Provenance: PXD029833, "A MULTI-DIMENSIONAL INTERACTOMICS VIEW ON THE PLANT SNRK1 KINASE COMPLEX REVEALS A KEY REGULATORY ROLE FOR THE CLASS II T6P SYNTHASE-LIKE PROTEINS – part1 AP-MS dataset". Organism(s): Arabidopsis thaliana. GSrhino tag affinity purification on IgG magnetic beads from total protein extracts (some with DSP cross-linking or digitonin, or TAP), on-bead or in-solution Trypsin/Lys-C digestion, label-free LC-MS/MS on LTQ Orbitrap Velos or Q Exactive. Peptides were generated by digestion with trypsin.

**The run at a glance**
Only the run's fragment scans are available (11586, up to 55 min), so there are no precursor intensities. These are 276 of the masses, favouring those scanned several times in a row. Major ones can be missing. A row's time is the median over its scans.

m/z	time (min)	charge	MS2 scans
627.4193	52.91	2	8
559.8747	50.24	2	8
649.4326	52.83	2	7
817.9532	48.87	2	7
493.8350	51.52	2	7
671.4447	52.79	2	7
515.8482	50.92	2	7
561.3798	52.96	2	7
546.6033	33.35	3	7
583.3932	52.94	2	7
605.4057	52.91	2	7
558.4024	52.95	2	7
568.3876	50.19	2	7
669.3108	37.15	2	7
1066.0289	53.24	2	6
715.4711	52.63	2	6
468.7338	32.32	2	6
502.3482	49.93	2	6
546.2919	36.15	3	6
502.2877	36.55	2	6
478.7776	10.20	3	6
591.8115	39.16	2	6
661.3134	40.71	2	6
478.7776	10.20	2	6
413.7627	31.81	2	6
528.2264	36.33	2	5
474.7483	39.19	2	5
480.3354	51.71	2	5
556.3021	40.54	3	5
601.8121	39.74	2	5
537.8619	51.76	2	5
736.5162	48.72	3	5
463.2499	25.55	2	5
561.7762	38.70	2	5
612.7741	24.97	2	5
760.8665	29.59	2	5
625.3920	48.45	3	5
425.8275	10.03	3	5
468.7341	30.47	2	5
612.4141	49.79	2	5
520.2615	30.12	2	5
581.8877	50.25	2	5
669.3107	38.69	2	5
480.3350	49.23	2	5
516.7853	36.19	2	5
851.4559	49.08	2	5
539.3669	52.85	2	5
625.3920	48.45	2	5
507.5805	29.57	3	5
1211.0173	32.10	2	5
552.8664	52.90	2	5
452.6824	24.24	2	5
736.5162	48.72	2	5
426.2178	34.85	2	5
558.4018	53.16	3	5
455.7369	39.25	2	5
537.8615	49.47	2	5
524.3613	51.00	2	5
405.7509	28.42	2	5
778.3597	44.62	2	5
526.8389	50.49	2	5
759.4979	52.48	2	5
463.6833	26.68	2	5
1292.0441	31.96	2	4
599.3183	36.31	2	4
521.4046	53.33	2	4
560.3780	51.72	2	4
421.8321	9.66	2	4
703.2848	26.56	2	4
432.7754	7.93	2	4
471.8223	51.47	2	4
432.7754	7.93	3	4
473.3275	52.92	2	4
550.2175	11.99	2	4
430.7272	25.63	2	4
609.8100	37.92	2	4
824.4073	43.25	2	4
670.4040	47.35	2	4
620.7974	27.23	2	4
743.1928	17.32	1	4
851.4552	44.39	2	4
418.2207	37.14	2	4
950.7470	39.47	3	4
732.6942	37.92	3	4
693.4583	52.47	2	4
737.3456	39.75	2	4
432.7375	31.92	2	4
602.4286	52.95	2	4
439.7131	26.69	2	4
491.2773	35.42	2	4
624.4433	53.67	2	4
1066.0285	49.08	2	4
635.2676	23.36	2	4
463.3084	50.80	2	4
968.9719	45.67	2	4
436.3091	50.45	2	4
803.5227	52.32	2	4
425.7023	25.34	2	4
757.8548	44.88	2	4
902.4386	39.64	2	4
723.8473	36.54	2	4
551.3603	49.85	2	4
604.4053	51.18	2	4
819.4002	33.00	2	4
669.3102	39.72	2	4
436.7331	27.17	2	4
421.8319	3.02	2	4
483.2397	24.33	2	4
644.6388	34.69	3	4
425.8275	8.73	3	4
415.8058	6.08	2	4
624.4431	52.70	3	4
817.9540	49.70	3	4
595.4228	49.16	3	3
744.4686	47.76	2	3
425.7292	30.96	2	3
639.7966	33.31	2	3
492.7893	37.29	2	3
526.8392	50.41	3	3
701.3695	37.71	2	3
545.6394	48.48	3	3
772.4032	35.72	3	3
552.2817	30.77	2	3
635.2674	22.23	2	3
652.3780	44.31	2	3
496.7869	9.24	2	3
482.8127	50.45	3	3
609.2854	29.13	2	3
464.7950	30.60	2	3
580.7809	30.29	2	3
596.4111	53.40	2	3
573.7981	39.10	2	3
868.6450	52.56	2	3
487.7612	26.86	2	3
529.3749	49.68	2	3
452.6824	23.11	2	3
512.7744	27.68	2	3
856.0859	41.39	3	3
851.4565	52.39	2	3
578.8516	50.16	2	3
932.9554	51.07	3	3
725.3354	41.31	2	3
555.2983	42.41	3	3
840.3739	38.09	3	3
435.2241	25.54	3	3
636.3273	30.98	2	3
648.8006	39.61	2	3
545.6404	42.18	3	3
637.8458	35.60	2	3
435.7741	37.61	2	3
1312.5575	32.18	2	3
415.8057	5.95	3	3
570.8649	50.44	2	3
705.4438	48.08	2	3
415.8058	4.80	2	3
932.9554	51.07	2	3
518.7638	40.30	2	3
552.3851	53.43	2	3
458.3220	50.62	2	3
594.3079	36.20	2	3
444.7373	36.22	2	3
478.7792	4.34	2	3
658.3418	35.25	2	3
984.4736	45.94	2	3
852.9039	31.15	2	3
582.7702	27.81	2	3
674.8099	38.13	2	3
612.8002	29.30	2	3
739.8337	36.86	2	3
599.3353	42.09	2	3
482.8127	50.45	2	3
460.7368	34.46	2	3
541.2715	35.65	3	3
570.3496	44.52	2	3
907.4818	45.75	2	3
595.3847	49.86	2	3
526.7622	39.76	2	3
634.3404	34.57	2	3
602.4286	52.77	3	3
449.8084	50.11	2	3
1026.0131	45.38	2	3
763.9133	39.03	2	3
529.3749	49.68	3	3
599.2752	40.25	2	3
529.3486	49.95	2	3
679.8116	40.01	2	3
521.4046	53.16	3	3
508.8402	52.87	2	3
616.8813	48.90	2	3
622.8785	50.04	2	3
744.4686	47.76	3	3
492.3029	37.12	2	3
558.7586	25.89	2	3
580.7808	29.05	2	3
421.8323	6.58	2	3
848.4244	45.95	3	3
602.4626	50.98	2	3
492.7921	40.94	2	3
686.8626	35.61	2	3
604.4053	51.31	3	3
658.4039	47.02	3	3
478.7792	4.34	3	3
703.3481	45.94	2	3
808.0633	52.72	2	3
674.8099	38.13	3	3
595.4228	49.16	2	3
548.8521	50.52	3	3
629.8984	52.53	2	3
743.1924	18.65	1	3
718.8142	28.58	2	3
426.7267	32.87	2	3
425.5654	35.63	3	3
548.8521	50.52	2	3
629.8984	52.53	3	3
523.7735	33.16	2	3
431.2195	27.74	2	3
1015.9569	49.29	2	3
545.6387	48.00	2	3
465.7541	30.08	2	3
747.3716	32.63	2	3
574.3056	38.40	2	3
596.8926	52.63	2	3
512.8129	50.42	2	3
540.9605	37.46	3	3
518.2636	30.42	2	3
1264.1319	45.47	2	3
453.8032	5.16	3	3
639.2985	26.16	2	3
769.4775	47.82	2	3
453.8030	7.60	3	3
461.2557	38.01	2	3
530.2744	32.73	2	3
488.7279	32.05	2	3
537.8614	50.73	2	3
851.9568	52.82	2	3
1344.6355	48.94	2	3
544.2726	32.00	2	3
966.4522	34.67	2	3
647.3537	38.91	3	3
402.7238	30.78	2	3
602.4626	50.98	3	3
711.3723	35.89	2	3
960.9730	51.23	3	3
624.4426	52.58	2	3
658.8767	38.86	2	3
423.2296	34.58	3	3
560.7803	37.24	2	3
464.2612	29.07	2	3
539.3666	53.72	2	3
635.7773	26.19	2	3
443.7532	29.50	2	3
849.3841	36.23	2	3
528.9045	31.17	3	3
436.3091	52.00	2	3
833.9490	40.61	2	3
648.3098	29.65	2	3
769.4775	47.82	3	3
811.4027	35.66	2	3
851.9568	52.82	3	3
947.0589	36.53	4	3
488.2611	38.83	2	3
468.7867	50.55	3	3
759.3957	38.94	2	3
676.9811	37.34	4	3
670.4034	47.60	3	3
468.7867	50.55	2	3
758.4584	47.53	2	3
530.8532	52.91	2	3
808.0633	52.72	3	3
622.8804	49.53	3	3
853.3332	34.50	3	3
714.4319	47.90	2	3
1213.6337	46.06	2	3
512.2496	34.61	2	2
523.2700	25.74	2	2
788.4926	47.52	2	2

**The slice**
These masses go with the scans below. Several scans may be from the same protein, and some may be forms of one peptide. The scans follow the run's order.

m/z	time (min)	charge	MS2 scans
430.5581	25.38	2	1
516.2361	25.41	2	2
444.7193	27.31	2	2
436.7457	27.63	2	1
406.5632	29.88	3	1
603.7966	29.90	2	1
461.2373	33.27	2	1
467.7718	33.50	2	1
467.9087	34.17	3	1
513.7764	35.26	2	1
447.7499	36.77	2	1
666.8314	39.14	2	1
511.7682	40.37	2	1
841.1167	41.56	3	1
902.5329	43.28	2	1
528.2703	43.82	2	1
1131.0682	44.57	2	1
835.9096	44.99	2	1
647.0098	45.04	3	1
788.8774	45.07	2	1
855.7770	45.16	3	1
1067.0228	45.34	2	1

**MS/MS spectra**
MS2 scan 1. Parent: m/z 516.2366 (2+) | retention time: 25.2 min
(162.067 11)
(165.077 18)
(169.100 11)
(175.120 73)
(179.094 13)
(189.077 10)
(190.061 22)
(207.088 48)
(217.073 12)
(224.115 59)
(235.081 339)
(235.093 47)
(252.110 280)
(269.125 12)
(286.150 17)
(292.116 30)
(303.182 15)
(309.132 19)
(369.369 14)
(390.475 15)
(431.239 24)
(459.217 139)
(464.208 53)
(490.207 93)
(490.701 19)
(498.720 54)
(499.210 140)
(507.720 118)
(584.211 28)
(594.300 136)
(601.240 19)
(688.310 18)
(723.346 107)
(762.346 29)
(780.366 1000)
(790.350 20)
Candidates, best first:
#1 NHGEYQQR (99%)
From: La-related protein 6B (LARP6B, O80567)
Labelled peaks:
(162.067 11) (?)
(165.077 18) (?)
(169.100 11) (?)
(175.120 73) (y1)
(179.094 13) (?)
(189.077 10) (?)
(190.061 22) (?)
(207.088 48) (?)
(217.073 12) (?)
(224.115 59) (a2)
(235.081 339) (b2-NH3)
(235.093 47) (?)
(252.110 280) (b2)
(269.125 12) (?)
(286.150 17) (y2-NH3)
(292.116 30) (b5-H2O^2)
(303.182 15) (y2)
(309.132 19) (b3)
(369.369 14) (?)
(390.475 15) (?)
(431.239 24) (y3)
(459.217 139) (y7^2)
(464.208 53) (?)
(490.207 93) (?)
(490.701 19) (?)
(498.720 54) (?)
(499.210 140) (?)
(507.720 118) (precursor-NH3^2)
(584.211 28) (b5-NH3)
(594.300 136) (y4)
(601.240 19) (b5)
(688.310 18) (?)
(723.346 107) (y5)
(762.346 29) (?)
(780.366 1000) (y6)
(790.350 20) (?)

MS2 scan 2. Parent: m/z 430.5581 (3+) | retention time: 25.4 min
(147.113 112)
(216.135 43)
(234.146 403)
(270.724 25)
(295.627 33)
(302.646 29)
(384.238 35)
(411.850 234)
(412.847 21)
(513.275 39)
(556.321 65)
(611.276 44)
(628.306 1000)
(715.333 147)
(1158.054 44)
Candidates, best first: unassigned

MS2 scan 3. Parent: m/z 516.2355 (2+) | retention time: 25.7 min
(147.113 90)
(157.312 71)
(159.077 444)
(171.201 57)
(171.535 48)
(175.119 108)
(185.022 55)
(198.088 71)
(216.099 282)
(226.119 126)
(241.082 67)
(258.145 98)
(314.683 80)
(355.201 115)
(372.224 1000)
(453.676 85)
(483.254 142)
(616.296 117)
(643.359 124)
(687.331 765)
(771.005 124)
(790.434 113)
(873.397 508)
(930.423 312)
Candidates, best first:
#1 TGGEADEPQK (99%)
From: a variant or close relative of Brefeldin A-inhibited guanine nucleotide-exchange protein 5 (BIG5, F4IXW2)
Labelled peaks:
(147.113 90) (y1)
(157.312 71) (?)
(159.077 444) (b2)
(171.201 57) (?)
(171.535 48) (?)
(175.119 108) (?)
(185.022 55) (?)
(198.088 71) (b3-H2O)
(216.099 282) (b3)
(226.119 126) (int(PQ))
(241.082 67) (?)
(258.145 98) (y2-NH3)
(314.683 80) (?)
(355.201 115) (y3-NH3)
(372.224 1000) (y3)
(453.676 85) (?)
(483.254 142) (y4-H2O)
(616.296 117) (y5)
(643.359 124) (?)
(687.331 765) (y6)
(771.005 124) (?)
(790.434 113) (?)
(873.397 508) (y8)
(930.423 312) (y9)

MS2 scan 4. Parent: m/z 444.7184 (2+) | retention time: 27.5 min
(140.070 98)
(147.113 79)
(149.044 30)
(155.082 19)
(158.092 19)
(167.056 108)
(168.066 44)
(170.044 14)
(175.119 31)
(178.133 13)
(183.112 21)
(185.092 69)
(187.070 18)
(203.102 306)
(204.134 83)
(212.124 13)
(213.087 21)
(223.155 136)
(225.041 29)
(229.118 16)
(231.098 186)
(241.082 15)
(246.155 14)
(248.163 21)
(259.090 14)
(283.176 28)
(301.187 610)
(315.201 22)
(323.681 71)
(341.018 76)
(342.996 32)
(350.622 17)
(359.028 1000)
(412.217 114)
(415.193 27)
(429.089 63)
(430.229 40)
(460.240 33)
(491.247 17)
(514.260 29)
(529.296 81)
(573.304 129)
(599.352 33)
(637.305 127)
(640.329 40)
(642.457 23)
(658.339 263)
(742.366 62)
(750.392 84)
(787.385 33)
Candidates, best first:
#1 TEEVEPGK (99%)
From: Mal d 1-associated protein (At2g35900, Q9SJ60)
Labelled peaks:
(140.070 98) (?)
(147.113 79) (y1)
(149.044 30) (?)
(155.082 19) (int(PG))
(158.092 19) (?)
(167.056 108) (?)
(168.066 44) (?)
(170.044 14) (?)
(175.119 31) (?)
(178.133 13) (?)
(183.112 21) (?)
(185.092 69) (?)
(187.070 18) (?)
(203.102 306) (a2)
(204.134 83) (y2)
(212.124 13) (?)
(213.087 21) (b2-H2O)
(223.155 136) (?)
(225.041 29) (?)
(229.118 16) (int(EV))
(231.098 186) (b2)
(241.082 15) (int(EE-H2O))
(246.155 14) (?)
(248.163 21) (?)
(259.090 14) (int(EE))
(283.176 28) (y3-H2O)
(301.187 610) (y3)
(315.201 22) (?)
(323.681 71) (?)
(341.018 76) (?)
(342.996 32) (?)
(350.622 17) (?)
(359.028 1000) (?)
(412.217 114) (y4-H2O)
(415.193 27) (?)
(429.089 63) (?)
(430.229 40) (y4)
(460.240 33) (?)
(491.247 17) (?)
(514.260 29) (?)
(529.296 81) (y5)
(573.304 129) (?)
(599.352 33) (?)
(637.305 127) (?)
(640.329 40) (y6-H2O)
(642.457 23) (?)
(658.339 263) (y6)
(742.366 62) (?)
(750.392 84) (?)
(787.385 33) (y7)

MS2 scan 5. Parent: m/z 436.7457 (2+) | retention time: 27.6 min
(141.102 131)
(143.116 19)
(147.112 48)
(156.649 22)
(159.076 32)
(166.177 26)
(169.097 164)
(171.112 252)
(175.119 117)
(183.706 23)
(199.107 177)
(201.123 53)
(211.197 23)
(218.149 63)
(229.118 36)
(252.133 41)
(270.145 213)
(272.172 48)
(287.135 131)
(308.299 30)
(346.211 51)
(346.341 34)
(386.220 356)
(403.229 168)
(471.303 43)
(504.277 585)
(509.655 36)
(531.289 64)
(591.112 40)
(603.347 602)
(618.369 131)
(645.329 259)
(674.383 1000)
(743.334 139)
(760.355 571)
Candidates, best first:
#1 TPAVTGQAK (99%)
From: La-related protein 1A (LARP1A, Q940X9)
Labelled peaks:
(141.102 131) (int(PA-CO))
(143.116 19) (?)
(147.112 48) (y1)
(156.649 22) (?)
(159.076 32) (int(TG))
(166.177 26) (?)
(169.097 164) (int(PA))
(171.112 252) (a2)
(175.119 117) (?)
(183.706 23) (?)
(199.107 177) (b2)
(201.123 53) (y2-NH3)
(211.197 23) (?)
(218.149 63) (y2)
(229.118 36) (?)
(252.133 41) (b3-H2O)
(270.145 213) (b3)
(272.172 48) (?)
(287.135 131) (int(TGQ))
(308.299 30) (?)
(346.211 51) (y3)
(346.341 34) (?)
(386.220 356) (y8^2)
(403.229 168) (y4)
(471.303 43) (?)
(504.277 585) (y5)
(509.655 36) (?)
(531.289 64) (?)
(591.112 40) (?)
(603.347 602) (y6)
(618.369 131) (?)
(645.329 259) (?)
(674.383 1000) (y7)
(743.334 139) (?)
(760.355 571) (?)

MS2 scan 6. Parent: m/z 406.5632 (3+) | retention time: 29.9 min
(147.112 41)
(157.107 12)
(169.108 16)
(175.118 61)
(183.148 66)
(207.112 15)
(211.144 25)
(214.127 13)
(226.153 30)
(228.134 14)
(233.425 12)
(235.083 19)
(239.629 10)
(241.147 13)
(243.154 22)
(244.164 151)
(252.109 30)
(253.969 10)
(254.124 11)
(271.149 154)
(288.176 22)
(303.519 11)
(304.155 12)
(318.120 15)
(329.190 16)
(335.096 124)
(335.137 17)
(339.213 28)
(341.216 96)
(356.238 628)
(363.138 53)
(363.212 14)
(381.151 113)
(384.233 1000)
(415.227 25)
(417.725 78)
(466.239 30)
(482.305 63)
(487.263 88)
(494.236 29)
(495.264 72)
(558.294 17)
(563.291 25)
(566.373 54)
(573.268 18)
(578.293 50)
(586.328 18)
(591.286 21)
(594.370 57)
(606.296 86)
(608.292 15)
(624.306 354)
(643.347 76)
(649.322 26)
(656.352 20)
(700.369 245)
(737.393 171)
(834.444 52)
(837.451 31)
Candidates, best first:
#1 RGGIPIENHPK (99%)
From: Mal d 1-associated protein (At2g35900, Q9SJ60)
Labelled peaks:
(147.112 41) (y1)
(157.107 12) (?)
(169.108 16) (?)
(175.118 61) (?)
(183.148 66) (int(IP-CO))
(207.112 15) (?)
(211.144 25) (int(IP))
(214.127 13) (b2)
(226.153 30) (y2-H2O)
(228.134 14) (int(GGI))
(233.425 12) (?)
(235.083 19) (?)
(239.629 10) (?)
(241.147 13) (b5^2)
(243.154 22) (a3)
(244.164 151) (y2)
(252.109 30) (int(NH))
(253.969 10) (?)
(254.124 11) (b3-NH3)
(271.149 154) (b3)
(288.176 22) (?)
(303.519 11) (?)
(304.155 12) (?)
(318.120 15) (?)
(329.190 16) (?)
(335.096 124) (?)
(335.137 17) (?)
(339.213 28) (?)
(341.216 96) (?)
(356.238 628) (a4)
(363.138 53) (int(ENH-H2O))
(363.212 14) (y3-H2O)
(381.151 113) (int(ENH))
(384.233 1000) (b4)
(415.227 25) (?)
(417.725 78) (y7^2)
(466.239 30) (?)
(482.305 63) (?)
(487.263 88) (?)
(494.236 29) (int(IENH))
(495.264 72) (y4)
(558.294 17) (?)
(563.291 25) (?)
(566.373 54) (a6)
(573.268 18) (?)
(578.293 50) (?)
(586.328 18) (?)
(591.286 21) (int(PIENH))
(594.370 57) (b6)
(606.296 86) (y5-H2O)
(608.292 15) (?)
(624.306 354) (y5)
(643.347 76) (?)
(649.322 26) (?)
(656.352 20) (?)
(700.369 245) (?)
(737.393 171) (y6)
(834.444 52) (y7)
(837.451 31) (b8)

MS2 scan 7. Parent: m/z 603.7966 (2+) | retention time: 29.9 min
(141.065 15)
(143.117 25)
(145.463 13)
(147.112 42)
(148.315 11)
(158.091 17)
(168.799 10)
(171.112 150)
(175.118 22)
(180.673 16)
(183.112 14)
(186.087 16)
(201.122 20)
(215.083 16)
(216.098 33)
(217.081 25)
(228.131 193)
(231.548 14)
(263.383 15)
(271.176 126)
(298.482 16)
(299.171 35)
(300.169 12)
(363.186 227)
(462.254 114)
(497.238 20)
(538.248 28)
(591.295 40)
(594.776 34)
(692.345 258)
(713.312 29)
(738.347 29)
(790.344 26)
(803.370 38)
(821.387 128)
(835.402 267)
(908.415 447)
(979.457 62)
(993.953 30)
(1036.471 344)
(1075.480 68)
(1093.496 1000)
Candidates, best first:
#1 IGGASETEVSEK (99%)
From: Chaperonin CPN60-like 1, mitochondrial (At2g33210, Q8L7B5)
Labelled peaks:
(141.065 15) (?)
(143.117 25) (a2)
(145.463 13) (?)
(147.112 42) (y1)
(148.315 11) (?)
(158.091 17) (?)
(168.799 10) (?)
(171.112 150) (b2)
(175.118 22) (?)
(180.673 16) (?)
(183.112 14) (?)
(186.087 16) (int(GGA))
(201.122 20) (?)
(215.083 16) (?)
(216.098 33) (int(GAS))
(217.081 25) (int(SE))
(228.131 193) (b3)
(231.548 14) (?)
(263.383 15) (?)
(271.176 126) (a4)
(298.482 16) (?)
(299.171 35) (b4)
(300.169 12) (?)
(363.186 227) (y3)
(462.254 114) (y4)
(497.238 20) (b6-H2O)
(538.248 28) (y11-H2O^2)
(591.295 40) (y5)
(594.776 34) (?)
(692.345 258) (y6)
(713.312 29) (?)
(738.347 29) (?)
(790.344 26) (?)
(803.370 38) (y7-H2O)
(821.387 128) (y7)
(835.402 267) (?)
(908.415 447) (y8)
(979.457 62) (y9)
(993.953 30) (?)
(1036.471 344) (y10)
(1075.480 68) (y11-H2O)
(1093.496 1000) (y11)

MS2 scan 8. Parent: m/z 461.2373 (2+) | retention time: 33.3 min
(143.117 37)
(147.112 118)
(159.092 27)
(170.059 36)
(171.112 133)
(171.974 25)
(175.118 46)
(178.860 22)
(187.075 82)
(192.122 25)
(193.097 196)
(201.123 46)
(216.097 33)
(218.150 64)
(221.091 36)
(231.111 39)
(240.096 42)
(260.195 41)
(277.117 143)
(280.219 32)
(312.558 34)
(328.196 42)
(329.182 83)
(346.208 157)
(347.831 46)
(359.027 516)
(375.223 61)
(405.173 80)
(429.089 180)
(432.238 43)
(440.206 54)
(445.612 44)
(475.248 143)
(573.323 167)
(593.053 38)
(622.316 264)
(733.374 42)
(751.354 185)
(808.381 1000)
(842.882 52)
Candidates, best first:
#1 LGEFEQAK (99%)
From: Pentatricopeptide repeat-containing protein At4g02820, mitochondrial (At4g02820, Q9SY07)
Labelled peaks:
(143.117 37) (a2)
(147.112 118) (y1)
(159.092 27) (?)
(170.059 36) (?)
(171.112 133) (b2)
(171.974 25) (?)
(175.118 46) (?)
(178.860 22) (?)
(187.075 82) (?)
(192.122 25) (?)
(193.097 196) (?)
(201.123 46) (y2-NH3)
(216.097 33) (?)
(218.150 64) (y2)
(221.091 36) (?)
(231.111 39) (?)
(240.096 42) (?)
(260.195 41) (?)
(277.117 143) (int(EF))
(280.219 32) (?)
(312.558 34) (?)
(328.196 42) (y3-H2O)
(329.182 83) (y3-NH3)
(346.208 157) (y3)
(347.831 46) (?)
(359.027 516) (?)
(375.223 61) (?)
(405.173 80) (int(FEQ))
(429.089 180) (?)
(432.238 43) (?)
(440.206 54) (?)
(445.612 44) (?)
(475.248 143) (y4)
(573.323 167) (?)
(593.053 38) (?)
(622.316 264) (y5)
(733.374 42) (?)
(751.354 185) (y6)
(808.381 1000) (y7)
(842.882 52) (?)

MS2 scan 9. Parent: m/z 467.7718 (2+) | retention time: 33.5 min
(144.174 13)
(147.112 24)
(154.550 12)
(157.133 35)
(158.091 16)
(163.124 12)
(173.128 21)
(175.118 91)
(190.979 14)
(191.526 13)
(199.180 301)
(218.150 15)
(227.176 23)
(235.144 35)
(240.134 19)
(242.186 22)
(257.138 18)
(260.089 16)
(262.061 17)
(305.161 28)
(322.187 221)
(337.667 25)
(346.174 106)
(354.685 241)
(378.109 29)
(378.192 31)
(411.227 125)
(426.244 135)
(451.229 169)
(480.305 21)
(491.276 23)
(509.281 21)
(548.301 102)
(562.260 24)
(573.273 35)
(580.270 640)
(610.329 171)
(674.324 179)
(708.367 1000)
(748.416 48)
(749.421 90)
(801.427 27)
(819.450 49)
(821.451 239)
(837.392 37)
Candidates, best first:
#1 LLKEEFR (99%)
From: La-related protein 1A (LARP1A, Q940X9)
Labelled peaks:
(144.174 13) (?)
(147.112 24) (?)
(154.550 12) (?)
(157.133 35) (?)
(158.091 16) (y1-NH3)
(163.124 12) (?)
(173.128 21) (?)
(175.118 91) (y1)
(190.979 14) (?)
(191.526 13) (?)
(199.180 301) (a2)
(218.150 15) (?)
(227.176 23) (b2)
(235.144 35) (?)
(240.134 19) (?)
(242.186 22) (int(LK))
(257.138 18) (?)
(260.089 16) (?)
(262.061 17) (?)
(305.161 28) (y2-NH3)
(322.187 221) (y2)
(337.667 25) (?)
(346.174 106) (y5-NH3^2)
(354.685 241) (y5^2)
(378.109 29) (?)
(378.192 31) (?)
(411.227 125) (y6^2)
(426.244 135) (?)
(451.229 169) (y3)
(480.305 21) (?)
(491.276 23) (?)
(509.281 21) (?)
(548.301 102) (?)
(562.260 24) (y4-H2O)
(573.273 35) (?)
(580.270 640) (y4)
(610.329 171) (?)
(674.324 179) (?)
(708.367 1000) (y5)
(748.416 48) (?)
(749.421 90) (?)
(801.427 27) (?)
(819.450 49) (?)
(821.451 239) (y6)
(837.392 37) (?)

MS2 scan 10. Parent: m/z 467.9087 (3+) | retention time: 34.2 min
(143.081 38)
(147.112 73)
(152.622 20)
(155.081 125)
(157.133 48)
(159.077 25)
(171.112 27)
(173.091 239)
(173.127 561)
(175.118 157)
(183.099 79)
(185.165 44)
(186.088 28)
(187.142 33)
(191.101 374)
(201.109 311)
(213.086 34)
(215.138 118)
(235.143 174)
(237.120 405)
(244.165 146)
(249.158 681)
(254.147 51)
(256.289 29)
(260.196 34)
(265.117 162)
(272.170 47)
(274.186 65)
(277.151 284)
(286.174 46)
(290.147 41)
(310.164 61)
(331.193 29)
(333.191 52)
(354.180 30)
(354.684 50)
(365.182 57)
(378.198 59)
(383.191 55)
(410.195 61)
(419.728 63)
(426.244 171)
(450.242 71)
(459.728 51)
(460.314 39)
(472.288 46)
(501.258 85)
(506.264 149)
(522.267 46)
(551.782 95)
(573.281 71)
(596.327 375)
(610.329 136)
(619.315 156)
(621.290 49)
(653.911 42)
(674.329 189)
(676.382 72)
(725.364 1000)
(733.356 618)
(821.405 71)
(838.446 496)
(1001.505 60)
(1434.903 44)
Candidates, best first:
#1 EAVTYIEQGHVR (99%)
From: U3 small nucleolar ribonucleoprotein protein IMP3 (AT9943_LOCUS19242, A0A7G2F8N7)
Labelled peaks:
(143.081 38) (?)
(147.112 73) (?)
(152.622 20) (?)
(155.081 125) (?)
(157.133 48) (?)
(159.077 25) (?)
(171.112 27) (?)
(173.091 239) (a2)
(173.127 561) (?)
(175.118 157) (y1)
(183.099 79) (?)
(185.165 44) (?)
(186.088 28) (?)
(187.142 33) (?)
(191.101 374) (?)
(201.109 311) (?)
(213.086 34) (?)
(215.138 118) (?)
(235.143 174) (?)
(237.120 405) (?)
(244.165 146) (?)
(249.158 681) (?)
(254.147 51) (?)
(256.289 29) (?)
(260.196 34) (?)
(265.117 162) (?)
(272.170 47) (?)
(274.186 65) (y2)
(277.151 284) (?)
(286.174 46) (?)
(290.147 41) (?)
(310.164 61) (?)
(331.193 29) (?)
(333.191 52) (?)
(354.180 30) (y6-H2O^2)
(354.684 50) (?)
(365.182 57) (?)
(378.198 59) (int(TYI))
(383.191 55) (b4-H2O)
(410.195 61) (?)
(419.728 63) (y7^2)
(426.244 171) (?)
(450.242 71) (?)
(459.728 51) (?)
(460.314 39) (?)
(472.288 46) (?)
(501.258 85) (y8^2)
(506.264 149) (?)
(522.267 46) (?)
(551.782 95) (y9^2)
(573.281 71) (?)
(596.327 375) (y5)
(610.329 136) (?)
(619.315 156) (?)
(621.290 49) (?)
(653.911 42) (?)
(674.329 189) (?)
(676.382 72) (?)
(725.364 1000) (y6)
(733.356 618) (?)
(821.405 71) (?)
(838.446 496) (y7)
(1001.505 60) (y8)
(1434.903 44) (?)

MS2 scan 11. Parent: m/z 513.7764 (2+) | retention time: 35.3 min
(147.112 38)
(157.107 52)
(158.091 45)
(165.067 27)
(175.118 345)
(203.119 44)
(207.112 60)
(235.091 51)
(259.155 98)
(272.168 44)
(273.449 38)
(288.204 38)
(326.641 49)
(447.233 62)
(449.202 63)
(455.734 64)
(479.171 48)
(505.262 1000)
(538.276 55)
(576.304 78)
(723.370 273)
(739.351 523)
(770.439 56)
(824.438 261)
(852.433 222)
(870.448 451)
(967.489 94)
Candidates, best first:
#1 RFFSSNIR (99%)
From: La-related protein 1A (LARP1A, Q940X9)
Labelled peaks:
(147.112 38) (?)
(157.107 52) (y1-H2O)
(158.091 45) (y1-NH3)
(165.067 27) (?)
(175.118 345) (y1)
(203.119 44) (?)
(207.112 60) (?)
(235.091 51) (?)
(259.155 98) (?)
(272.168 44) (?)
(273.449 38) (?)
(288.204 38) (y2)
(326.641 49) (?)
(447.233 62) (?)
(449.202 63) (?)
(455.734 64) (?)
(479.171 48) (?)
(505.262 1000) (precursor-NH3^2)
(538.276 55) (b4)
(576.304 78) (y5)
(723.370 273) (y6)
(739.351 523) (b6)
(770.439 56) (?)
(824.438 261) (a7)
(852.433 222) (b7)
(870.448 451) (y7)
(967.489 94) (?)

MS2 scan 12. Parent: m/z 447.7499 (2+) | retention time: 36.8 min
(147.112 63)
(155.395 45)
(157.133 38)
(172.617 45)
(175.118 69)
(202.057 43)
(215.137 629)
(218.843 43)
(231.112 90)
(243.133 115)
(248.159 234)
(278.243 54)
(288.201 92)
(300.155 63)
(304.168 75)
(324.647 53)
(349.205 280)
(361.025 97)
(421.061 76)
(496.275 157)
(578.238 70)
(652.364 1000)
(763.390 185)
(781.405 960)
Candidates, best first:
#1 IEGVFTTK (99%)
From: Heavy metal-associated isoprenylated plant protein 33 (HIPP33, F4JZL7) (or a close relative)
Labelled peaks:
(147.112 63) (y1)
(155.395 45) (?)
(157.133 38) (?)
(172.617 45) (?)
(175.118 69) (?)
(202.057 43) (?)
(215.137 629) (a2)
(218.843 43) (?)
(231.112 90) (?)
(243.133 115) (b2)
(248.159 234) (y2)
(278.243 54) (?)
(288.201 92) (?)
(300.155 63) (b3)
(304.168 75) (?)
(324.647 53) (?)
(349.205 280) (y3)
(361.025 97) (?)
(421.061 76) (?)
(496.275 157) (y4)
(578.238 70) (?)
(652.364 1000) (y6)
(763.390 185) (y7-H2O)
(781.405 960) (y7)

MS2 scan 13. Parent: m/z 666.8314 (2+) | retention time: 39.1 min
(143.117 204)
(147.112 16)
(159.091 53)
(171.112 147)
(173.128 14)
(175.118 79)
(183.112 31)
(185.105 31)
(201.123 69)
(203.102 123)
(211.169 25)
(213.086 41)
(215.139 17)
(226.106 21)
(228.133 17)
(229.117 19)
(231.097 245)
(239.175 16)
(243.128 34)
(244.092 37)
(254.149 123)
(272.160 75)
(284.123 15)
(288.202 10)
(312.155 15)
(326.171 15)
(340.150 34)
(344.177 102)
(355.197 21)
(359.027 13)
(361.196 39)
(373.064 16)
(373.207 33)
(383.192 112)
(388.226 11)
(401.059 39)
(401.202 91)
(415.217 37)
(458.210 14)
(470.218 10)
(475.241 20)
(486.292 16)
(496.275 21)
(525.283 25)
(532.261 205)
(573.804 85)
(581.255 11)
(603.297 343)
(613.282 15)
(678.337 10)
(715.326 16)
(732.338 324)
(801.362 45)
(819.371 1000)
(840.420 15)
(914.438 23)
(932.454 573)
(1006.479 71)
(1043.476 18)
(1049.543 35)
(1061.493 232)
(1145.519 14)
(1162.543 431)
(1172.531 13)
Candidates, best first:
#1 AVTELSEAGNWR (99%)
From: La-related protein 6B (LARP6B, O80567)
Labelled peaks:
(143.117 204) (a2)
(147.112 16) (?)
(159.091 53) (W immonium)
(171.112 147) (b2)
(173.128 14) (int(VT-CO))
(175.118 79) (y1)
(183.112 31) (int(VT-H2O))
(185.105 31) (?)
(201.123 69) (int(VT))
(203.102 123) (int(TE-CO))
(211.169 25) (?)
(213.086 41) (int(TE-H2O))
(215.139 17) (?)
(226.106 21) (?)
(228.133 17) (?)
(229.117 19) (?)
(231.097 245) (int(TE))
(239.175 16) (?)
(243.128 34) (?)
(244.092 37) (?)
(254.149 123) (b3-H2O)
(272.160 75) (b3)
(284.123 15) (?)
(288.202 10) (?)
(312.155 15) (?)
(326.171 15) (?)
(340.150 34) (?)
(344.177 102) (?)
(355.197 21) (?)
(359.027 13) (?)
(361.196 39) (y2)
(373.064 16) (?)
(373.207 33) (a4)
(383.192 112) (b4-H2O)
(388.226 11) (?)
(401.059 39) (?)
(401.202 91) (b4)
(415.217 37) (?)
(458.210 14) (y3-NH3)
(470.218 10) (?)
(475.241 20) (y3)
(486.292 16) (?)
(496.275 21) (b5-H2O)
(525.283 25) (?)
(532.261 205) (y4)
(573.804 85) (?)
(581.255 11) (?)
(603.297 343) (y5)
(613.282 15) (?)
(678.337 10) (?)
(715.326 16) (?)
(732.338 324) (y6)
(801.362 45) (y7-H2O)
(819.371 1000) (y7)
(840.420 15) (?)
(914.438 23) (y8-H2O)
(932.454 573) (y8)
(1006.479 71) (?)
(1043.476 18) (y9-H2O)
(1049.543 35) (?)
(1061.493 232) (y9)
(1145.519 14) (y10-NH3)
(1162.543 431) (y10)
(1172.531 13) (?)

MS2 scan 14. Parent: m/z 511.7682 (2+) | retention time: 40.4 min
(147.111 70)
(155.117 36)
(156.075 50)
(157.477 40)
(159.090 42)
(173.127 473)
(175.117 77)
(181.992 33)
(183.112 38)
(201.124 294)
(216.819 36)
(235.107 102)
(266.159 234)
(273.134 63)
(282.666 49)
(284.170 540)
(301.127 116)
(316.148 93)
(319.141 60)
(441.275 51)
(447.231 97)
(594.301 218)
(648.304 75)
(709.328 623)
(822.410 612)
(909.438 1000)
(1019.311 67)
Candidates, best first:
#1 LSLDFYHK (99%)
From: La-related protein 1A (LARP1A, Q940X9)
Labelled peaks:
(147.111 70) (y1)
(155.117 36) (?)
(156.075 50) (?)
(157.477 40) (?)
(159.090 42) (?)
(173.127 473) (a2)
(175.117 77) (?)
(181.992 33) (?)
(183.112 38) (b2-H2O)
(201.124 294) (b2)
(216.819 36) (?)
(235.107 102) (?)
(266.159 234) (y2-H2O)
(273.134 63) (int(YH-CO))
(282.666 49) (?)
(284.170 540) (y2)
(301.127 116) (int(YH))
(316.148 93) (int(SLD))
(319.141 60) (?)
(441.275 51) (?)
(447.231 97) (y3)
(594.301 218) (y4)
(648.304 75) (?)
(709.328 623) (y5)
(822.410 612) (y6)
(909.438 1000) (y7)
(1019.311 67) (?)

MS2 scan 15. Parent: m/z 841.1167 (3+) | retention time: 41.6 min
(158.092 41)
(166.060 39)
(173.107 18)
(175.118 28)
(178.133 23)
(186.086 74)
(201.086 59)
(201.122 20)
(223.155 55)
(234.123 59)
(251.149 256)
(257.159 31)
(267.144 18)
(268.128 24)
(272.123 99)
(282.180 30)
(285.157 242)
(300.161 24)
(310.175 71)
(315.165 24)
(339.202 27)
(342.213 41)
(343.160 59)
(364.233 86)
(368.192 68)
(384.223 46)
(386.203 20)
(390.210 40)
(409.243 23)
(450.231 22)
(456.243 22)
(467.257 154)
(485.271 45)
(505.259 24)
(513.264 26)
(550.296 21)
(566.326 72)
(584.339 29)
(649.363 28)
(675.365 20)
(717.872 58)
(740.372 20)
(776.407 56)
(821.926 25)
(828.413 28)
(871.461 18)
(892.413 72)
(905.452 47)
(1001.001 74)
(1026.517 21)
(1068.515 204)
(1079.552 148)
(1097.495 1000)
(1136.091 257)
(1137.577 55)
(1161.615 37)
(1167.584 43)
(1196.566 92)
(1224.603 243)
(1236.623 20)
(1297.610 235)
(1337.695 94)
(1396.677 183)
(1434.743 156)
Candidates, best first:
#1 LHLGEVVTTHPTVGSNVEELVYK (99%)
From: ADP-ribosylation factor-like protein 5 (AN1_LOCUS13750, A0A5S9XEW8)
Labelled peaks:
(158.092 41) (?)
(166.060 39) (?)
(173.107 18) (?)
(175.118 28) (?)
(178.133 23) (?)
(186.086 74) (?)
(201.086 59) (?)
(201.122 20) (?)
(223.155 55) (a2)
(234.123 59) (?)
(251.149 256) (b2)
(257.159 31) (?)
(267.144 18) (?)
(268.128 24) (?)
(272.123 99) (?)
(282.180 30) (?)
(285.157 242) (?)
(300.161 24) (?)
(310.175 71) (y2)
(315.165 24) (?)
(339.202 27) (?)
(342.213 41) (?)
(343.160 59) (int(NVE))
(364.233 86) (b3)
(368.192 68) (?)
(384.223 46) (?)
(386.203 20) (?)
(390.210 40) (?)
(409.243 23) (y3)
(450.231 22) (?)
(456.243 22) (?)
(467.257 154) (?)
(485.271 45) (?)
(505.259 24) (?)
(513.264 26) (?)
(550.296 21) (b5)
(566.326 72) (?)
(584.339 29) (?)
(649.363 28) (b6)
(675.365 20) (?)
(717.872 58) (y13^2)
(740.372 20) (?)
(776.407 56) (?)
(821.926 25) (b16^2)
(828.413 28) (y15-NH3^2)
(871.461 18) (b17^2)
(892.413 72) (?)
(905.452 47) (?)
(1001.001 74) (?)
(1026.517 21) (?)
(1068.515 204) (?)
(1079.552 148) (y20^2)
(1097.495 1000) (?)
(1136.091 257) (y21^2)
(1137.577 55) (y10)
(1161.615 37) (?)
(1167.584 43) (?)
(1196.566 92) (?)
(1224.603 243) (?)
(1236.623 20) (?)
(1297.610 235) (?)
(1337.695 94) (y12)
(1396.677 183) (?)
(1434.743 156) (y13)

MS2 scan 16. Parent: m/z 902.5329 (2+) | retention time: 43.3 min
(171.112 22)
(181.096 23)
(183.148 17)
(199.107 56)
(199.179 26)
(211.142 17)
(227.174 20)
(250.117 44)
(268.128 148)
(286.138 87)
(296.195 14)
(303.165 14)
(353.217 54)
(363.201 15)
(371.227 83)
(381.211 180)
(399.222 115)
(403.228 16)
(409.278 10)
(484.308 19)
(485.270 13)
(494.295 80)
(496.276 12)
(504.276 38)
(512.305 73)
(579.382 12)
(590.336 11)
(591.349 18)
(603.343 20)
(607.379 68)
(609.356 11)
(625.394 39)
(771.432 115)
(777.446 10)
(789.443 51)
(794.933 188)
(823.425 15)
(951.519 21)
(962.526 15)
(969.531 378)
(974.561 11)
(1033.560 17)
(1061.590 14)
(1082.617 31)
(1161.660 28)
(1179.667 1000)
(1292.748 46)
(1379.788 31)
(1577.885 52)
Relative to scan 5, the neutral mass is about 931.57 Da heavier. The peaks in common include that scan's y4, y5 and y6.
Candidates, best first:
#1 IIPTSIPIPTPAVTGQAK (99%)
From: a variant or close relative of La-related protein 1A (LARP1A, Q940X9)
Labelled peaks:
(171.112 22) (int(AV))
(181.096 23) (int(PT-H2O))
(183.148 17) (int(IP-CO))
(199.107 56) (int(PT))
(199.179 26) (a2)
(211.142 17) (int(IP))
(227.174 20) (b2)
(250.117 44) (?)
(268.128 148) (int(PTS-H2O))
(286.138 87) (int(PTS))
(296.195 14) (?)
(303.165 14) (?)
(353.217 54) (?)
(363.201 15) (?)
(371.227 83) (?)
(381.211 180) (?)
(399.222 115) (int(IPTS))
(403.228 16) (y4)
(409.278 10) (?)
(484.308 19) (a5)
(485.270 13) (y10^2)
(494.295 80) (b5-H2O)
(496.276 12) (int(PTSIP))
(504.276 38) (y5)
(512.305 73) (b5)
(579.382 12) (?)
(590.336 11) (y12^2)
(591.349 18) (?)
(603.343 20) (y6)
(607.379 68) (b6-H2O)
(609.356 11) (int(PTSIPI))
(625.394 39) (b6)
(771.432 115) (y8)
(777.446 10) (?)
(789.443 51) (y16^2)
(794.933 188) (?)
(823.425 15) (?)
(951.519 21) (y10-H2O)
(962.526 15) (?)
(969.531 378) (y10)
(974.561 11) (?)
(1033.560 17) (?)
(1061.590 14) (?)
(1082.617 31) (y11)
(1161.660 28) (y12-H2O)
(1179.667 1000) (y12)
(1292.748 46) (y13)
(1379.788 31) (y14)
(1577.885 52) (y16)

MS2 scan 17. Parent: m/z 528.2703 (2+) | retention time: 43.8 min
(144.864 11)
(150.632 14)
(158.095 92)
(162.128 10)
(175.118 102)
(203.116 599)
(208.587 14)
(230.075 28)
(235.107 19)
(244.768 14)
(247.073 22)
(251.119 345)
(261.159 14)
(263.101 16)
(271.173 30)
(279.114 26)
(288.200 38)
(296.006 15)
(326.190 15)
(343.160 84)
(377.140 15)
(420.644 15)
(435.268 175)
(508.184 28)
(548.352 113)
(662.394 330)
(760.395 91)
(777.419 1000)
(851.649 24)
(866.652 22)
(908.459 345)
Candidates, best first:
#1 FMDNLFLR (99%)
From: Brefeldin A-inhibited guanine nucleotide-exchange protein 5 (BIG5, F4IXW2)
Labelled peaks:
(144.864 11) (?)
(150.632 14) (?)
(158.095 92) (?)
(162.128 10) (?)
(175.118 102) (y1)
(203.116 599) (?)
(208.587 14) (?)
(230.075 28) (int(DN))
(235.107 19) (?)
(244.768 14) (?)
(247.073 22) (int(MD))
(251.119 345) (a2)
(261.159 14) (int(LF))
(263.101 16) (?)
(271.173 30) (y2-NH3)
(279.114 26) (b2)
(288.200 38) (y2)
(296.006 15) (?)
(326.190 15) (?)
(343.160 84) (int(DNL))
(377.140 15) (?)
(420.644 15) (?)
(435.268 175) (y3)
(508.184 28) (b4)
(548.352 113) (y4)
(662.394 330) (y5)
(760.395 91) (y6-NH3)
(777.419 1000) (y6)
(851.649 24) (?)
(866.652 22) (?)
(908.459 345) (y7)

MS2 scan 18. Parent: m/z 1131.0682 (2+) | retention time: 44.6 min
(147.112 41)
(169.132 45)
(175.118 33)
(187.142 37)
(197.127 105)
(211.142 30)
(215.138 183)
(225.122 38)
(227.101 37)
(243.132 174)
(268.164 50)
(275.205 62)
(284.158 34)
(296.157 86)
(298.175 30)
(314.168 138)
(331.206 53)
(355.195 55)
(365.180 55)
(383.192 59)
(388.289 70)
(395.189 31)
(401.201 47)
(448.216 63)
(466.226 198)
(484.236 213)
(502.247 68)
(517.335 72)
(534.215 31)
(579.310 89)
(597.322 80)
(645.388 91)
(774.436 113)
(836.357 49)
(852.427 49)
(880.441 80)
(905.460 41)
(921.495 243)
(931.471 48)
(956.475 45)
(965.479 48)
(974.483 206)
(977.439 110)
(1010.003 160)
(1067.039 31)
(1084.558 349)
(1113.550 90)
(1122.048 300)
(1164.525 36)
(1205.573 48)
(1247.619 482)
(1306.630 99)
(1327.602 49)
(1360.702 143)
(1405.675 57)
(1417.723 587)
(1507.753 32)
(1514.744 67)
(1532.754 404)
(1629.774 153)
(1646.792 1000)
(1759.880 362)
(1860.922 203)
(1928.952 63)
Candidates, best first:
#1 ELASTINDGLYYFEQELKK (99%)
From: La-related protein 1A (LARP1A, Q940X9)
Labelled peaks:
(147.112 41) (y1)
(169.132 45) (?)
(175.118 33) (?)
(187.142 37) (?)
(197.127 105) (?)
(211.142 30) (?)
(215.138 183) (a2)
(225.122 38) (b2-H2O)
(227.101 37) (?)
(243.132 174) (b2)
(268.164 50) (?)
(275.205 62) (y2)
(284.158 34) (?)
(296.157 86) (b3-H2O)
(298.175 30) (?)
(314.168 138) (b3)
(331.206 53) (?)
(355.195 55) (?)
(365.180 55) (?)
(383.192 59) (b4-H2O)
(388.289 70) (y3)
(395.189 31) (?)
(401.201 47) (b4)
(448.216 63) (?)
(466.226 198) (?)
(484.236 213) (b5-H2O)
(502.247 68) (b5)
(517.335 72) (y4)
(534.215 31) (int(FEQE))
(579.310 89) (?)
(597.322 80) (b6-H2O)
(645.388 91) (y5)
(774.436 113) (y6)
(836.357 49) (?)
(852.427 49) (?)
(880.441 80) (y14^2)
(905.460 41) (?)
(921.495 243) (y7)
(931.471 48) (?)
(956.475 45) (?)
(965.479 48) (y16-H2O^2)
(974.483 206) (y16^2)
(977.439 110) (?)
(1010.003 160) (y17^2)
(1067.039 31) (?)
(1084.558 349) (y8)
(1113.550 90) (?)
(1122.048 300) (precursor-H2O^2)
(1164.525 36) (?)
(1205.573 48) (?)
(1247.619 482) (y9)
(1306.630 99) (?)
(1327.602 49) (?)
(1360.702 143) (y10)
(1405.675 57) (?)
(1417.723 587) (y11)
(1507.753 32) (?)
(1514.744 67) (y12-H2O)
(1532.754 404) (y12)
(1629.774 153) (y13-NH3)
(1646.792 1000) (y13)
(1759.880 362) (y14)
(1860.922 203) (y15)
(1928.952 63) (?)

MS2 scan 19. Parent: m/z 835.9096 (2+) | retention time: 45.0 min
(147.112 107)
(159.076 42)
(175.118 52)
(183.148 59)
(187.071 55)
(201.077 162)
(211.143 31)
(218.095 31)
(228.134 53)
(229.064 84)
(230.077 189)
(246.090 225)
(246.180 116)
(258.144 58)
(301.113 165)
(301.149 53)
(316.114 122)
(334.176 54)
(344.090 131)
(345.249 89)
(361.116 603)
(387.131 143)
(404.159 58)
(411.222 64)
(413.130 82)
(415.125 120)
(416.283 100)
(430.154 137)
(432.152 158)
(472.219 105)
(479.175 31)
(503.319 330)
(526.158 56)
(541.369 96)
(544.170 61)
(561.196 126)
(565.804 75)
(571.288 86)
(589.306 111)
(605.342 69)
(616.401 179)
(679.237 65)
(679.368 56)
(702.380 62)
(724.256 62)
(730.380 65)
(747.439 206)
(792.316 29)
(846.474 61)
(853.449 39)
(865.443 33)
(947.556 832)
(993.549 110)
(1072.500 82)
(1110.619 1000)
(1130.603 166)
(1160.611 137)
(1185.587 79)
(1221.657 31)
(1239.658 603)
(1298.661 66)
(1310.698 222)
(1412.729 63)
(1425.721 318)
Candidates, best first:
#1 MNDAEYLSMISAVVK (99%)
From: Pentatricopeptide repeat-containing protein At4g02820, mitochondrial (At4g02820, Q9SY07)
Labelled peaks:
(147.112 107) (y1)
(159.076 42) (int(SA))
(175.118 52) (?)
(183.148 59) (?)
(187.071 55) (int(DA))
(201.077 162) (?)
(211.143 31) (?)
(218.095 31) (a2)
(228.134 53) (?)
(229.064 84) (b2-NH3)
(230.077 189) (int(ND))
(246.090 225) (b2)
(246.180 116) (y2)
(258.144 58) (int(SAV))
(301.113 165) (int(NDA))
(301.149 53) (?)
(316.114 122) (int(DAE))
(334.176 54) (?)
(344.090 131) (b3-NH3)
(345.249 89) (y3)
(361.116 603) (b3)
(387.131 143) (?)
(404.159 58) (a4)
(411.222 64) (?)
(413.130 82) (?)
(415.125 120) (b4-NH3)
(416.283 100) (y4)
(430.154 137) (int(NDAE))
(432.152 158) (b4)
(472.219 105) (?)
(479.175 31) (int(DAEY))
(503.319 330) (y5)
(526.158 56) (?)
(541.369 96) (?)
(544.170 61) (b5-NH3)
(561.196 126) (b5)
(565.804 75) (?)
(571.288 86) (?)
(589.306 111) (?)
(605.342 69) (?)
(616.401 179) (y6)
(679.237 65) (?)
(679.368 56) (?)
(702.380 62) (?)
(724.256 62) (b6)
(730.380 65) (?)
(747.439 206) (y7)
(792.316 29) (?)
(846.474 61) (?)
(853.449 39) (?)
(865.443 33) (?)
(947.556 832) (y9)
(993.549 110) (?)
(1072.500 82) (?)
(1110.619 1000) (y10)
(1130.603 166) (?)
(1160.611 137) (?)
(1185.587 79) (?)
(1221.657 31) (y11-H2O)
(1239.658 603) (y11)
(1298.661 66) (?)
(1310.698 222) (y12)
(1412.729 63) (?)
(1425.721 318) (y13)

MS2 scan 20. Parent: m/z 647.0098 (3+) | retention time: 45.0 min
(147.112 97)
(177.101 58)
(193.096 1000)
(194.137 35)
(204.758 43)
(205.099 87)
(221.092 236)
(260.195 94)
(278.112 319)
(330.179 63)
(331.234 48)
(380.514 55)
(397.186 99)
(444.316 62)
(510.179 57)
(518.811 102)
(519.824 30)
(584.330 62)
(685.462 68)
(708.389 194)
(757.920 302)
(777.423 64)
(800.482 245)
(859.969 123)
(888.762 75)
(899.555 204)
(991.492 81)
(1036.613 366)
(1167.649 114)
Candidates, best first:
#1 GYGFVTFMHVDGALLALK (99%)
From: UBP1-associated protein 2C (UBA2C, Q9LKA4)
Labelled peaks:
(147.112 97) (y1)
(177.101 58) (int(GF-CO))
(193.096 1000) (a2)
(194.137 35) (?)
(204.758 43) (?)
(205.099 87) (int(GF))
(221.092 236) (b2)
(260.195 94) (y2)
(278.112 319) (b3)
(330.179 63) (?)
(331.234 48) (y3)
(380.514 55) (?)
(397.186 99) (?)
(444.316 62) (y4)
(510.179 57) (?)
(518.811 102) (y10^2)
(519.824 30) (?)
(584.330 62) (y11^2)
(685.462 68) (y7)
(708.389 194) (y13^2)
(757.920 302) (y14^2)
(777.423 64) (?)
(800.482 245) (y8)
(859.969 123) (y16^2)
(888.762 75) (?)
(899.555 204) (y9)
(991.492 81) (?)
(1036.613 366) (y10)
(1167.649 114) (y11)

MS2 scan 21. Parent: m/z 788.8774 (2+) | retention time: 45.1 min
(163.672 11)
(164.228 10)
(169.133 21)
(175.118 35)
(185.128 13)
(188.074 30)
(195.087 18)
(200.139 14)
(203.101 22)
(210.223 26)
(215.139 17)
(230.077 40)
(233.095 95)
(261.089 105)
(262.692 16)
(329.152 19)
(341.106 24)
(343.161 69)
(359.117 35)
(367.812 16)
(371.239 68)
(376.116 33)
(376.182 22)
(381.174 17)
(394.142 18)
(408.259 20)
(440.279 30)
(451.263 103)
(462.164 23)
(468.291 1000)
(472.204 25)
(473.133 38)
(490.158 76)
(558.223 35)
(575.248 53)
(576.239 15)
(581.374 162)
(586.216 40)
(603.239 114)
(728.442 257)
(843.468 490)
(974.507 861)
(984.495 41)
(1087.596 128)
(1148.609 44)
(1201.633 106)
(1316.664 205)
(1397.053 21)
Candidates, best first:
#1 MEDNLMDFLPPVR (99%)
From: ARM repeat superfamily protein (At5g36230, A0A1P8BB34)
Labelled peaks:
(163.672 11) (?)
(164.228 10) (?)
(169.133 21) (?)
(175.118 35) (y1)
(185.128 13) (?)
(188.074 30) (?)
(195.087 18) (?)
(200.139 14) (?)
(203.101 22) (?)
(210.223 26) (?)
(215.139 17) (?)
(230.077 40) (int(DN))
(233.095 95) (a2)
(261.089 105) (b2)
(262.692 16) (?)
(329.152 19) (?)
(341.106 24) (int(EDN-H2O))
(343.161 69) (int(DNL))
(359.117 35) (int(EDN))
(367.812 16) (?)
(371.239 68) (y3)
(376.116 33) (b3)
(376.182 22) (int(DFL))
(381.174 17) (?)
(394.142 18) (int(MDF))
(408.259 20) (?)
(440.279 30) (?)
(451.263 103) (y4-NH3)
(462.164 23) (a4)
(468.291 1000) (y4)
(472.204 25) (int(EDNL))
(473.133 38) (b4-NH3)
(490.158 76) (b4)
(558.223 35) (?)
(575.248 53) (a5)
(576.239 15) (?)
(581.374 162) (y5)
(586.216 40) (b5-NH3)
(603.239 114) (b5)
(728.442 257) (y6)
(843.468 490) (y7)
(974.507 861) (y8)
(984.495 41) (?)
(1087.596 128) (y9)
(1148.609 44) (?)
(1201.633 106) (y10)
(1316.664 205) (y11)
(1397.053 21) (?)

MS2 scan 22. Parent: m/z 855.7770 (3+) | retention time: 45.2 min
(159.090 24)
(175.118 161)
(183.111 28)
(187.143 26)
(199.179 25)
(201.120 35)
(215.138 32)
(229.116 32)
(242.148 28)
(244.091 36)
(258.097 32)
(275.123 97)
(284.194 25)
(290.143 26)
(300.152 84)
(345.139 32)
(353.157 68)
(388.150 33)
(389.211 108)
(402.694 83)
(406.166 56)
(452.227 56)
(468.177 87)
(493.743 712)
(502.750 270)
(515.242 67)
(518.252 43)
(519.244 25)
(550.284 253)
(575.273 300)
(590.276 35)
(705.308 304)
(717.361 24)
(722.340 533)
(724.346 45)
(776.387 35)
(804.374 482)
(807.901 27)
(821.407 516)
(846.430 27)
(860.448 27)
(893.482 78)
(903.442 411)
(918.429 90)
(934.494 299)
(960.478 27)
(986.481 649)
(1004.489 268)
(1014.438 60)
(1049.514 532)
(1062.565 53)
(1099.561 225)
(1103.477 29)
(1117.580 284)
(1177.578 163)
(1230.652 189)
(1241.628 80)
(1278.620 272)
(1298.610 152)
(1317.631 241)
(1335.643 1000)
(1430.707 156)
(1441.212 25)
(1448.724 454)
Candidates, best first:
#1 HHMLADVVTIIGTQDIVFGEVDR (99%)
From: NADH dehydrogenase [ubiquinone] iron-sulfur protein 2 (NAD7, P93306)
Labelled peaks:
(159.090 24) (?)
(175.118 161) (y1)
(183.111 28) (int(VT-H2O))
(187.143 26) (int(TI-CO))
(199.179 25) (?)
(201.120 35) (int(VT))
(215.138 32) (int(TI))
(229.116 32) (int(DI))
(242.148 28) (?)
(244.091 36) (int(QD))
(258.097 32) (?)
(275.123 97) (b2)
(284.194 25) (int(IIG))
(290.143 26) (y2)
(300.152 84) (int(LAD))
(345.139 32) (int(TQD))
(353.157 68) (b6^2)
(388.150 33) (b3-H2O)
(389.211 108) (y3)
(402.694 83) (b7^2)
(406.166 56) (b3)
(452.227 56) (b8^2)
(468.177 87) (?)
(493.743 712) (b9-H2O^2)
(502.750 270) (b9^2)
(515.242 67) (?)
(518.252 43) (y4)
(519.244 25) (b4)
(550.284 253) (b10-H2O^2)
(575.273 300) (y5)
(590.276 35) (b5)
(705.308 304) (b6)
(717.361 24) (?)
(722.340 533) (y6)
(724.346 45) (?)
(776.387 35) (?)
(804.374 482) (b7)
(807.901 27) (b15-NH3^2)
(821.407 516) (y7)
(846.430 27) (?)
(860.448 27) (?)
(893.482 78) (?)
(903.442 411) (b8)
(918.429 90) (?)
(934.494 299) (y8)
(960.478 27) (?)
(986.481 649) (b9-H2O)
(1004.489 268) (b9)
(1014.438 60) (?)
(1049.514 532) (y9)
(1062.565 53) (?)
(1099.561 225) (b10-H2O)
(1103.477 29) (?)
(1117.580 284) (b10)
(1177.578 163) (y10)
(1230.652 189) (b11)
(1241.628 80) (?)
(1278.620 272) (y11)
(1298.610 152) (?)
(1317.631 241) (y12-H2O)
(1335.643 1000) (y12)
(1430.707 156) (y13-H2O)
(1441.212 25) (?)
(1448.724 454) (y13)

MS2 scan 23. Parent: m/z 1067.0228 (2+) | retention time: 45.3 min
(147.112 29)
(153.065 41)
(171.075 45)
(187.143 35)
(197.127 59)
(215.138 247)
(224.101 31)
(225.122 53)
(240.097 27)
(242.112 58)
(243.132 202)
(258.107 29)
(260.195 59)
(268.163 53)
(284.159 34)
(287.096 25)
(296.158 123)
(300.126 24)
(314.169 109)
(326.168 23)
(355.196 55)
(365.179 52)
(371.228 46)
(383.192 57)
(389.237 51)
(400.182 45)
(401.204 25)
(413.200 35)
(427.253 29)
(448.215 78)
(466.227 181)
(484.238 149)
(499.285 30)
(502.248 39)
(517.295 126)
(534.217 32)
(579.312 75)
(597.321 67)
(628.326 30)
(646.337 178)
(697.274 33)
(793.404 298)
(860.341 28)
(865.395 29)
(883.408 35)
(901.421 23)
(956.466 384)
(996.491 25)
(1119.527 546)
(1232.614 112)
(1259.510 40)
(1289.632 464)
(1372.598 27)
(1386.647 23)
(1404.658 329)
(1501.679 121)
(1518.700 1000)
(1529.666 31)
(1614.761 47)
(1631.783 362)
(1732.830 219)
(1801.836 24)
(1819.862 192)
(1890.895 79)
Against scan 18, this peptide measures about 128.09 Da lighter. The peaks in common include that scan's b2, b3, b4, b5 and y1. Moved by the same mass: scan 18's y3 to 260.195 (y2 here), y4 to 389.237 (y3 here), y5 to 517.295 (y4 here), y6 to 646.337 (y5 here), y7 to 793.404 (y6 here).
Candidates, best first:
#1 ELASTINDGLYYFEQELK (99%)
From: La-related protein 1A (LARP1A, Q940X9)
Labelled peaks:
(147.112 29) (y1)
(153.065 41) (?)
(171.075 45) (?)
(187.143 35) (?)
(197.127 59) (?)
(215.138 247) (a2)
(224.101 31) (?)
(225.122 53) (b2-H2O)
(240.097 27) (int(EQ-H2O))
(242.112 58) (?)
(243.132 202) (b2)
(258.107 29) (int(EQ))
(260.195 59) (y2)
(268.163 53) (?)
(284.159 34) (?)
(287.096 25) (int(NDG))
(296.158 123) (b3-H2O)
(300.126 24) (?)
(314.169 109) (b3)
(326.168 23) (?)
(355.196 55) (?)
(365.179 52) (?)
(371.228 46) (y3-H2O)
(383.192 57) (b4-H2O)
(389.237 51) (y3)
(400.182 45) (int(INDG))
(401.204 25) (b4)
(413.200 35) (?)
(427.253 29) (?)
(448.215 78) (?)
(466.227 181) (?)
(484.238 149) (b5-H2O)
(499.285 30) (y4-H2O)
(502.248 39) (b5)
(517.295 126) (y4)
(534.217 32) (int(FEQE))
(579.312 75) (?)
(597.321 67) (b6-H2O)
(628.326 30) (y5-H2O)
(646.337 178) (y5)
(697.274 33) (?)
(793.404 298) (y6)
(860.341 28) (?)
(865.395 29) (?)
(883.408 35) (b9-H2O)
(901.421 23) (b9)
(956.466 384) (y7)
(996.491 25) (b10-H2O)
(1119.527 546) (y8)
(1232.614 112) (y9)
(1259.510 40) (?)
(1289.632 464) (y10)
(1372.598 27) (?)
(1386.647 23) (y11-H2O)
(1404.658 329) (y11)
(1501.679 121) (y12-NH3)
(1518.700 1000) (y12)
(1529.666 31) (?)
(1614.761 47) (y13-NH3)
(1631.783 362) (y13)
(1732.830 219) (y14)
(1801.836 24) (y15-H2O)
(1819.862 192) (y15)
(1890.895 79) (y16)

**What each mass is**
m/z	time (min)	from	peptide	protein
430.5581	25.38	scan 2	unassigned	-
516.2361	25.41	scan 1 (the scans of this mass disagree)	NHGEYQQR	LARP6B
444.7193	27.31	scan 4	TEEVEPGK	Mal d 1-associated protein (Q9SJ60)
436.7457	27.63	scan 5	TPAVTGQAK	LARP1A
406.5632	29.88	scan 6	RGGIPIENHPK	Mal d 1-associated protein (Q9SJ60)
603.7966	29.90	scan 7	IGGASETEVSEK	At2g33210
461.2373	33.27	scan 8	LGEFEQAK	At4g02820
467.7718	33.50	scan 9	LLKEEFR	LARP1A
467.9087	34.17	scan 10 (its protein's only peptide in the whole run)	EAVTYIEQGHVR	U3 small nucleolar ribonucleoprotein protein IMP3 (A0A7G2F8N7) (rests on one peptide)
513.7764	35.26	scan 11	RFFSSNIR	LARP1A
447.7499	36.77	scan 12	IEGVFTTK	HIPP33 (or a close relative)
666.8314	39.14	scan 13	AVTELSEAGNWR	LARP6B
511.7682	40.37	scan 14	LSLDFYHK	LARP1A
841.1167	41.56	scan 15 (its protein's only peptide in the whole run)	LHLGEVVTTHPTVGSNVEELVYK	ADP-ribosylation factor-like protein 5 (A0A5S9XEW8) (rests on one peptide)
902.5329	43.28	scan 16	IIPTSIPIPTPAVTGQAK	a variant or close relative of LARP1A
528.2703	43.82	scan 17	FMDNLFLR	BIG5
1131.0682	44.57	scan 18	ELASTINDGLYYFEQELKK	LARP1A
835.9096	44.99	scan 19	MNDAEYLSMISAVVK	At4g02820
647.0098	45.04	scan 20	GYGFVTFMHVDGALLALK	UBA2C
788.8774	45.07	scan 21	MEDNLMDFLPPVR	ARM repeat superfamily protein (A0A1P8BB34)
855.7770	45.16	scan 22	HHMLADVVTIIGTQDIVFGEVDR	NAD7
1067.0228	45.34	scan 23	ELASTINDGLYYFEQELK	LARP1A

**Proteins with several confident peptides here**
- Scans 1 and 13: 2 peptides of La-related protein 6B (LARP6B, O80567). These scans cover residues 136-143 and 360-371 of its 545 residues.
- Scans 3 and 17: 2 peptides of Brefeldin A-inhibited guanine nucleotide-exchange protein 5 (BIG5, F4IXW2) or of its close relatives.
- Scans 4 and 6: 2 peptides of Mal d 1-associated protein (At2g35900, Q9SJ60). These scans cover residues 45-52 and 153-163 of its 192 residues.
- Scans 5, 9, 11, 14, 16, 18 and 23: 7 peptides of La-related protein 1A (LARP1A, Q940X9) or of its close relatives.
- Scans 8 and 19: 2 peptides of Pentatricopeptide repeat-containing protein At4g02820, mitochondrial (At4g02820, Q9SY07). These scans cover residues 334-356 of its 532 residues.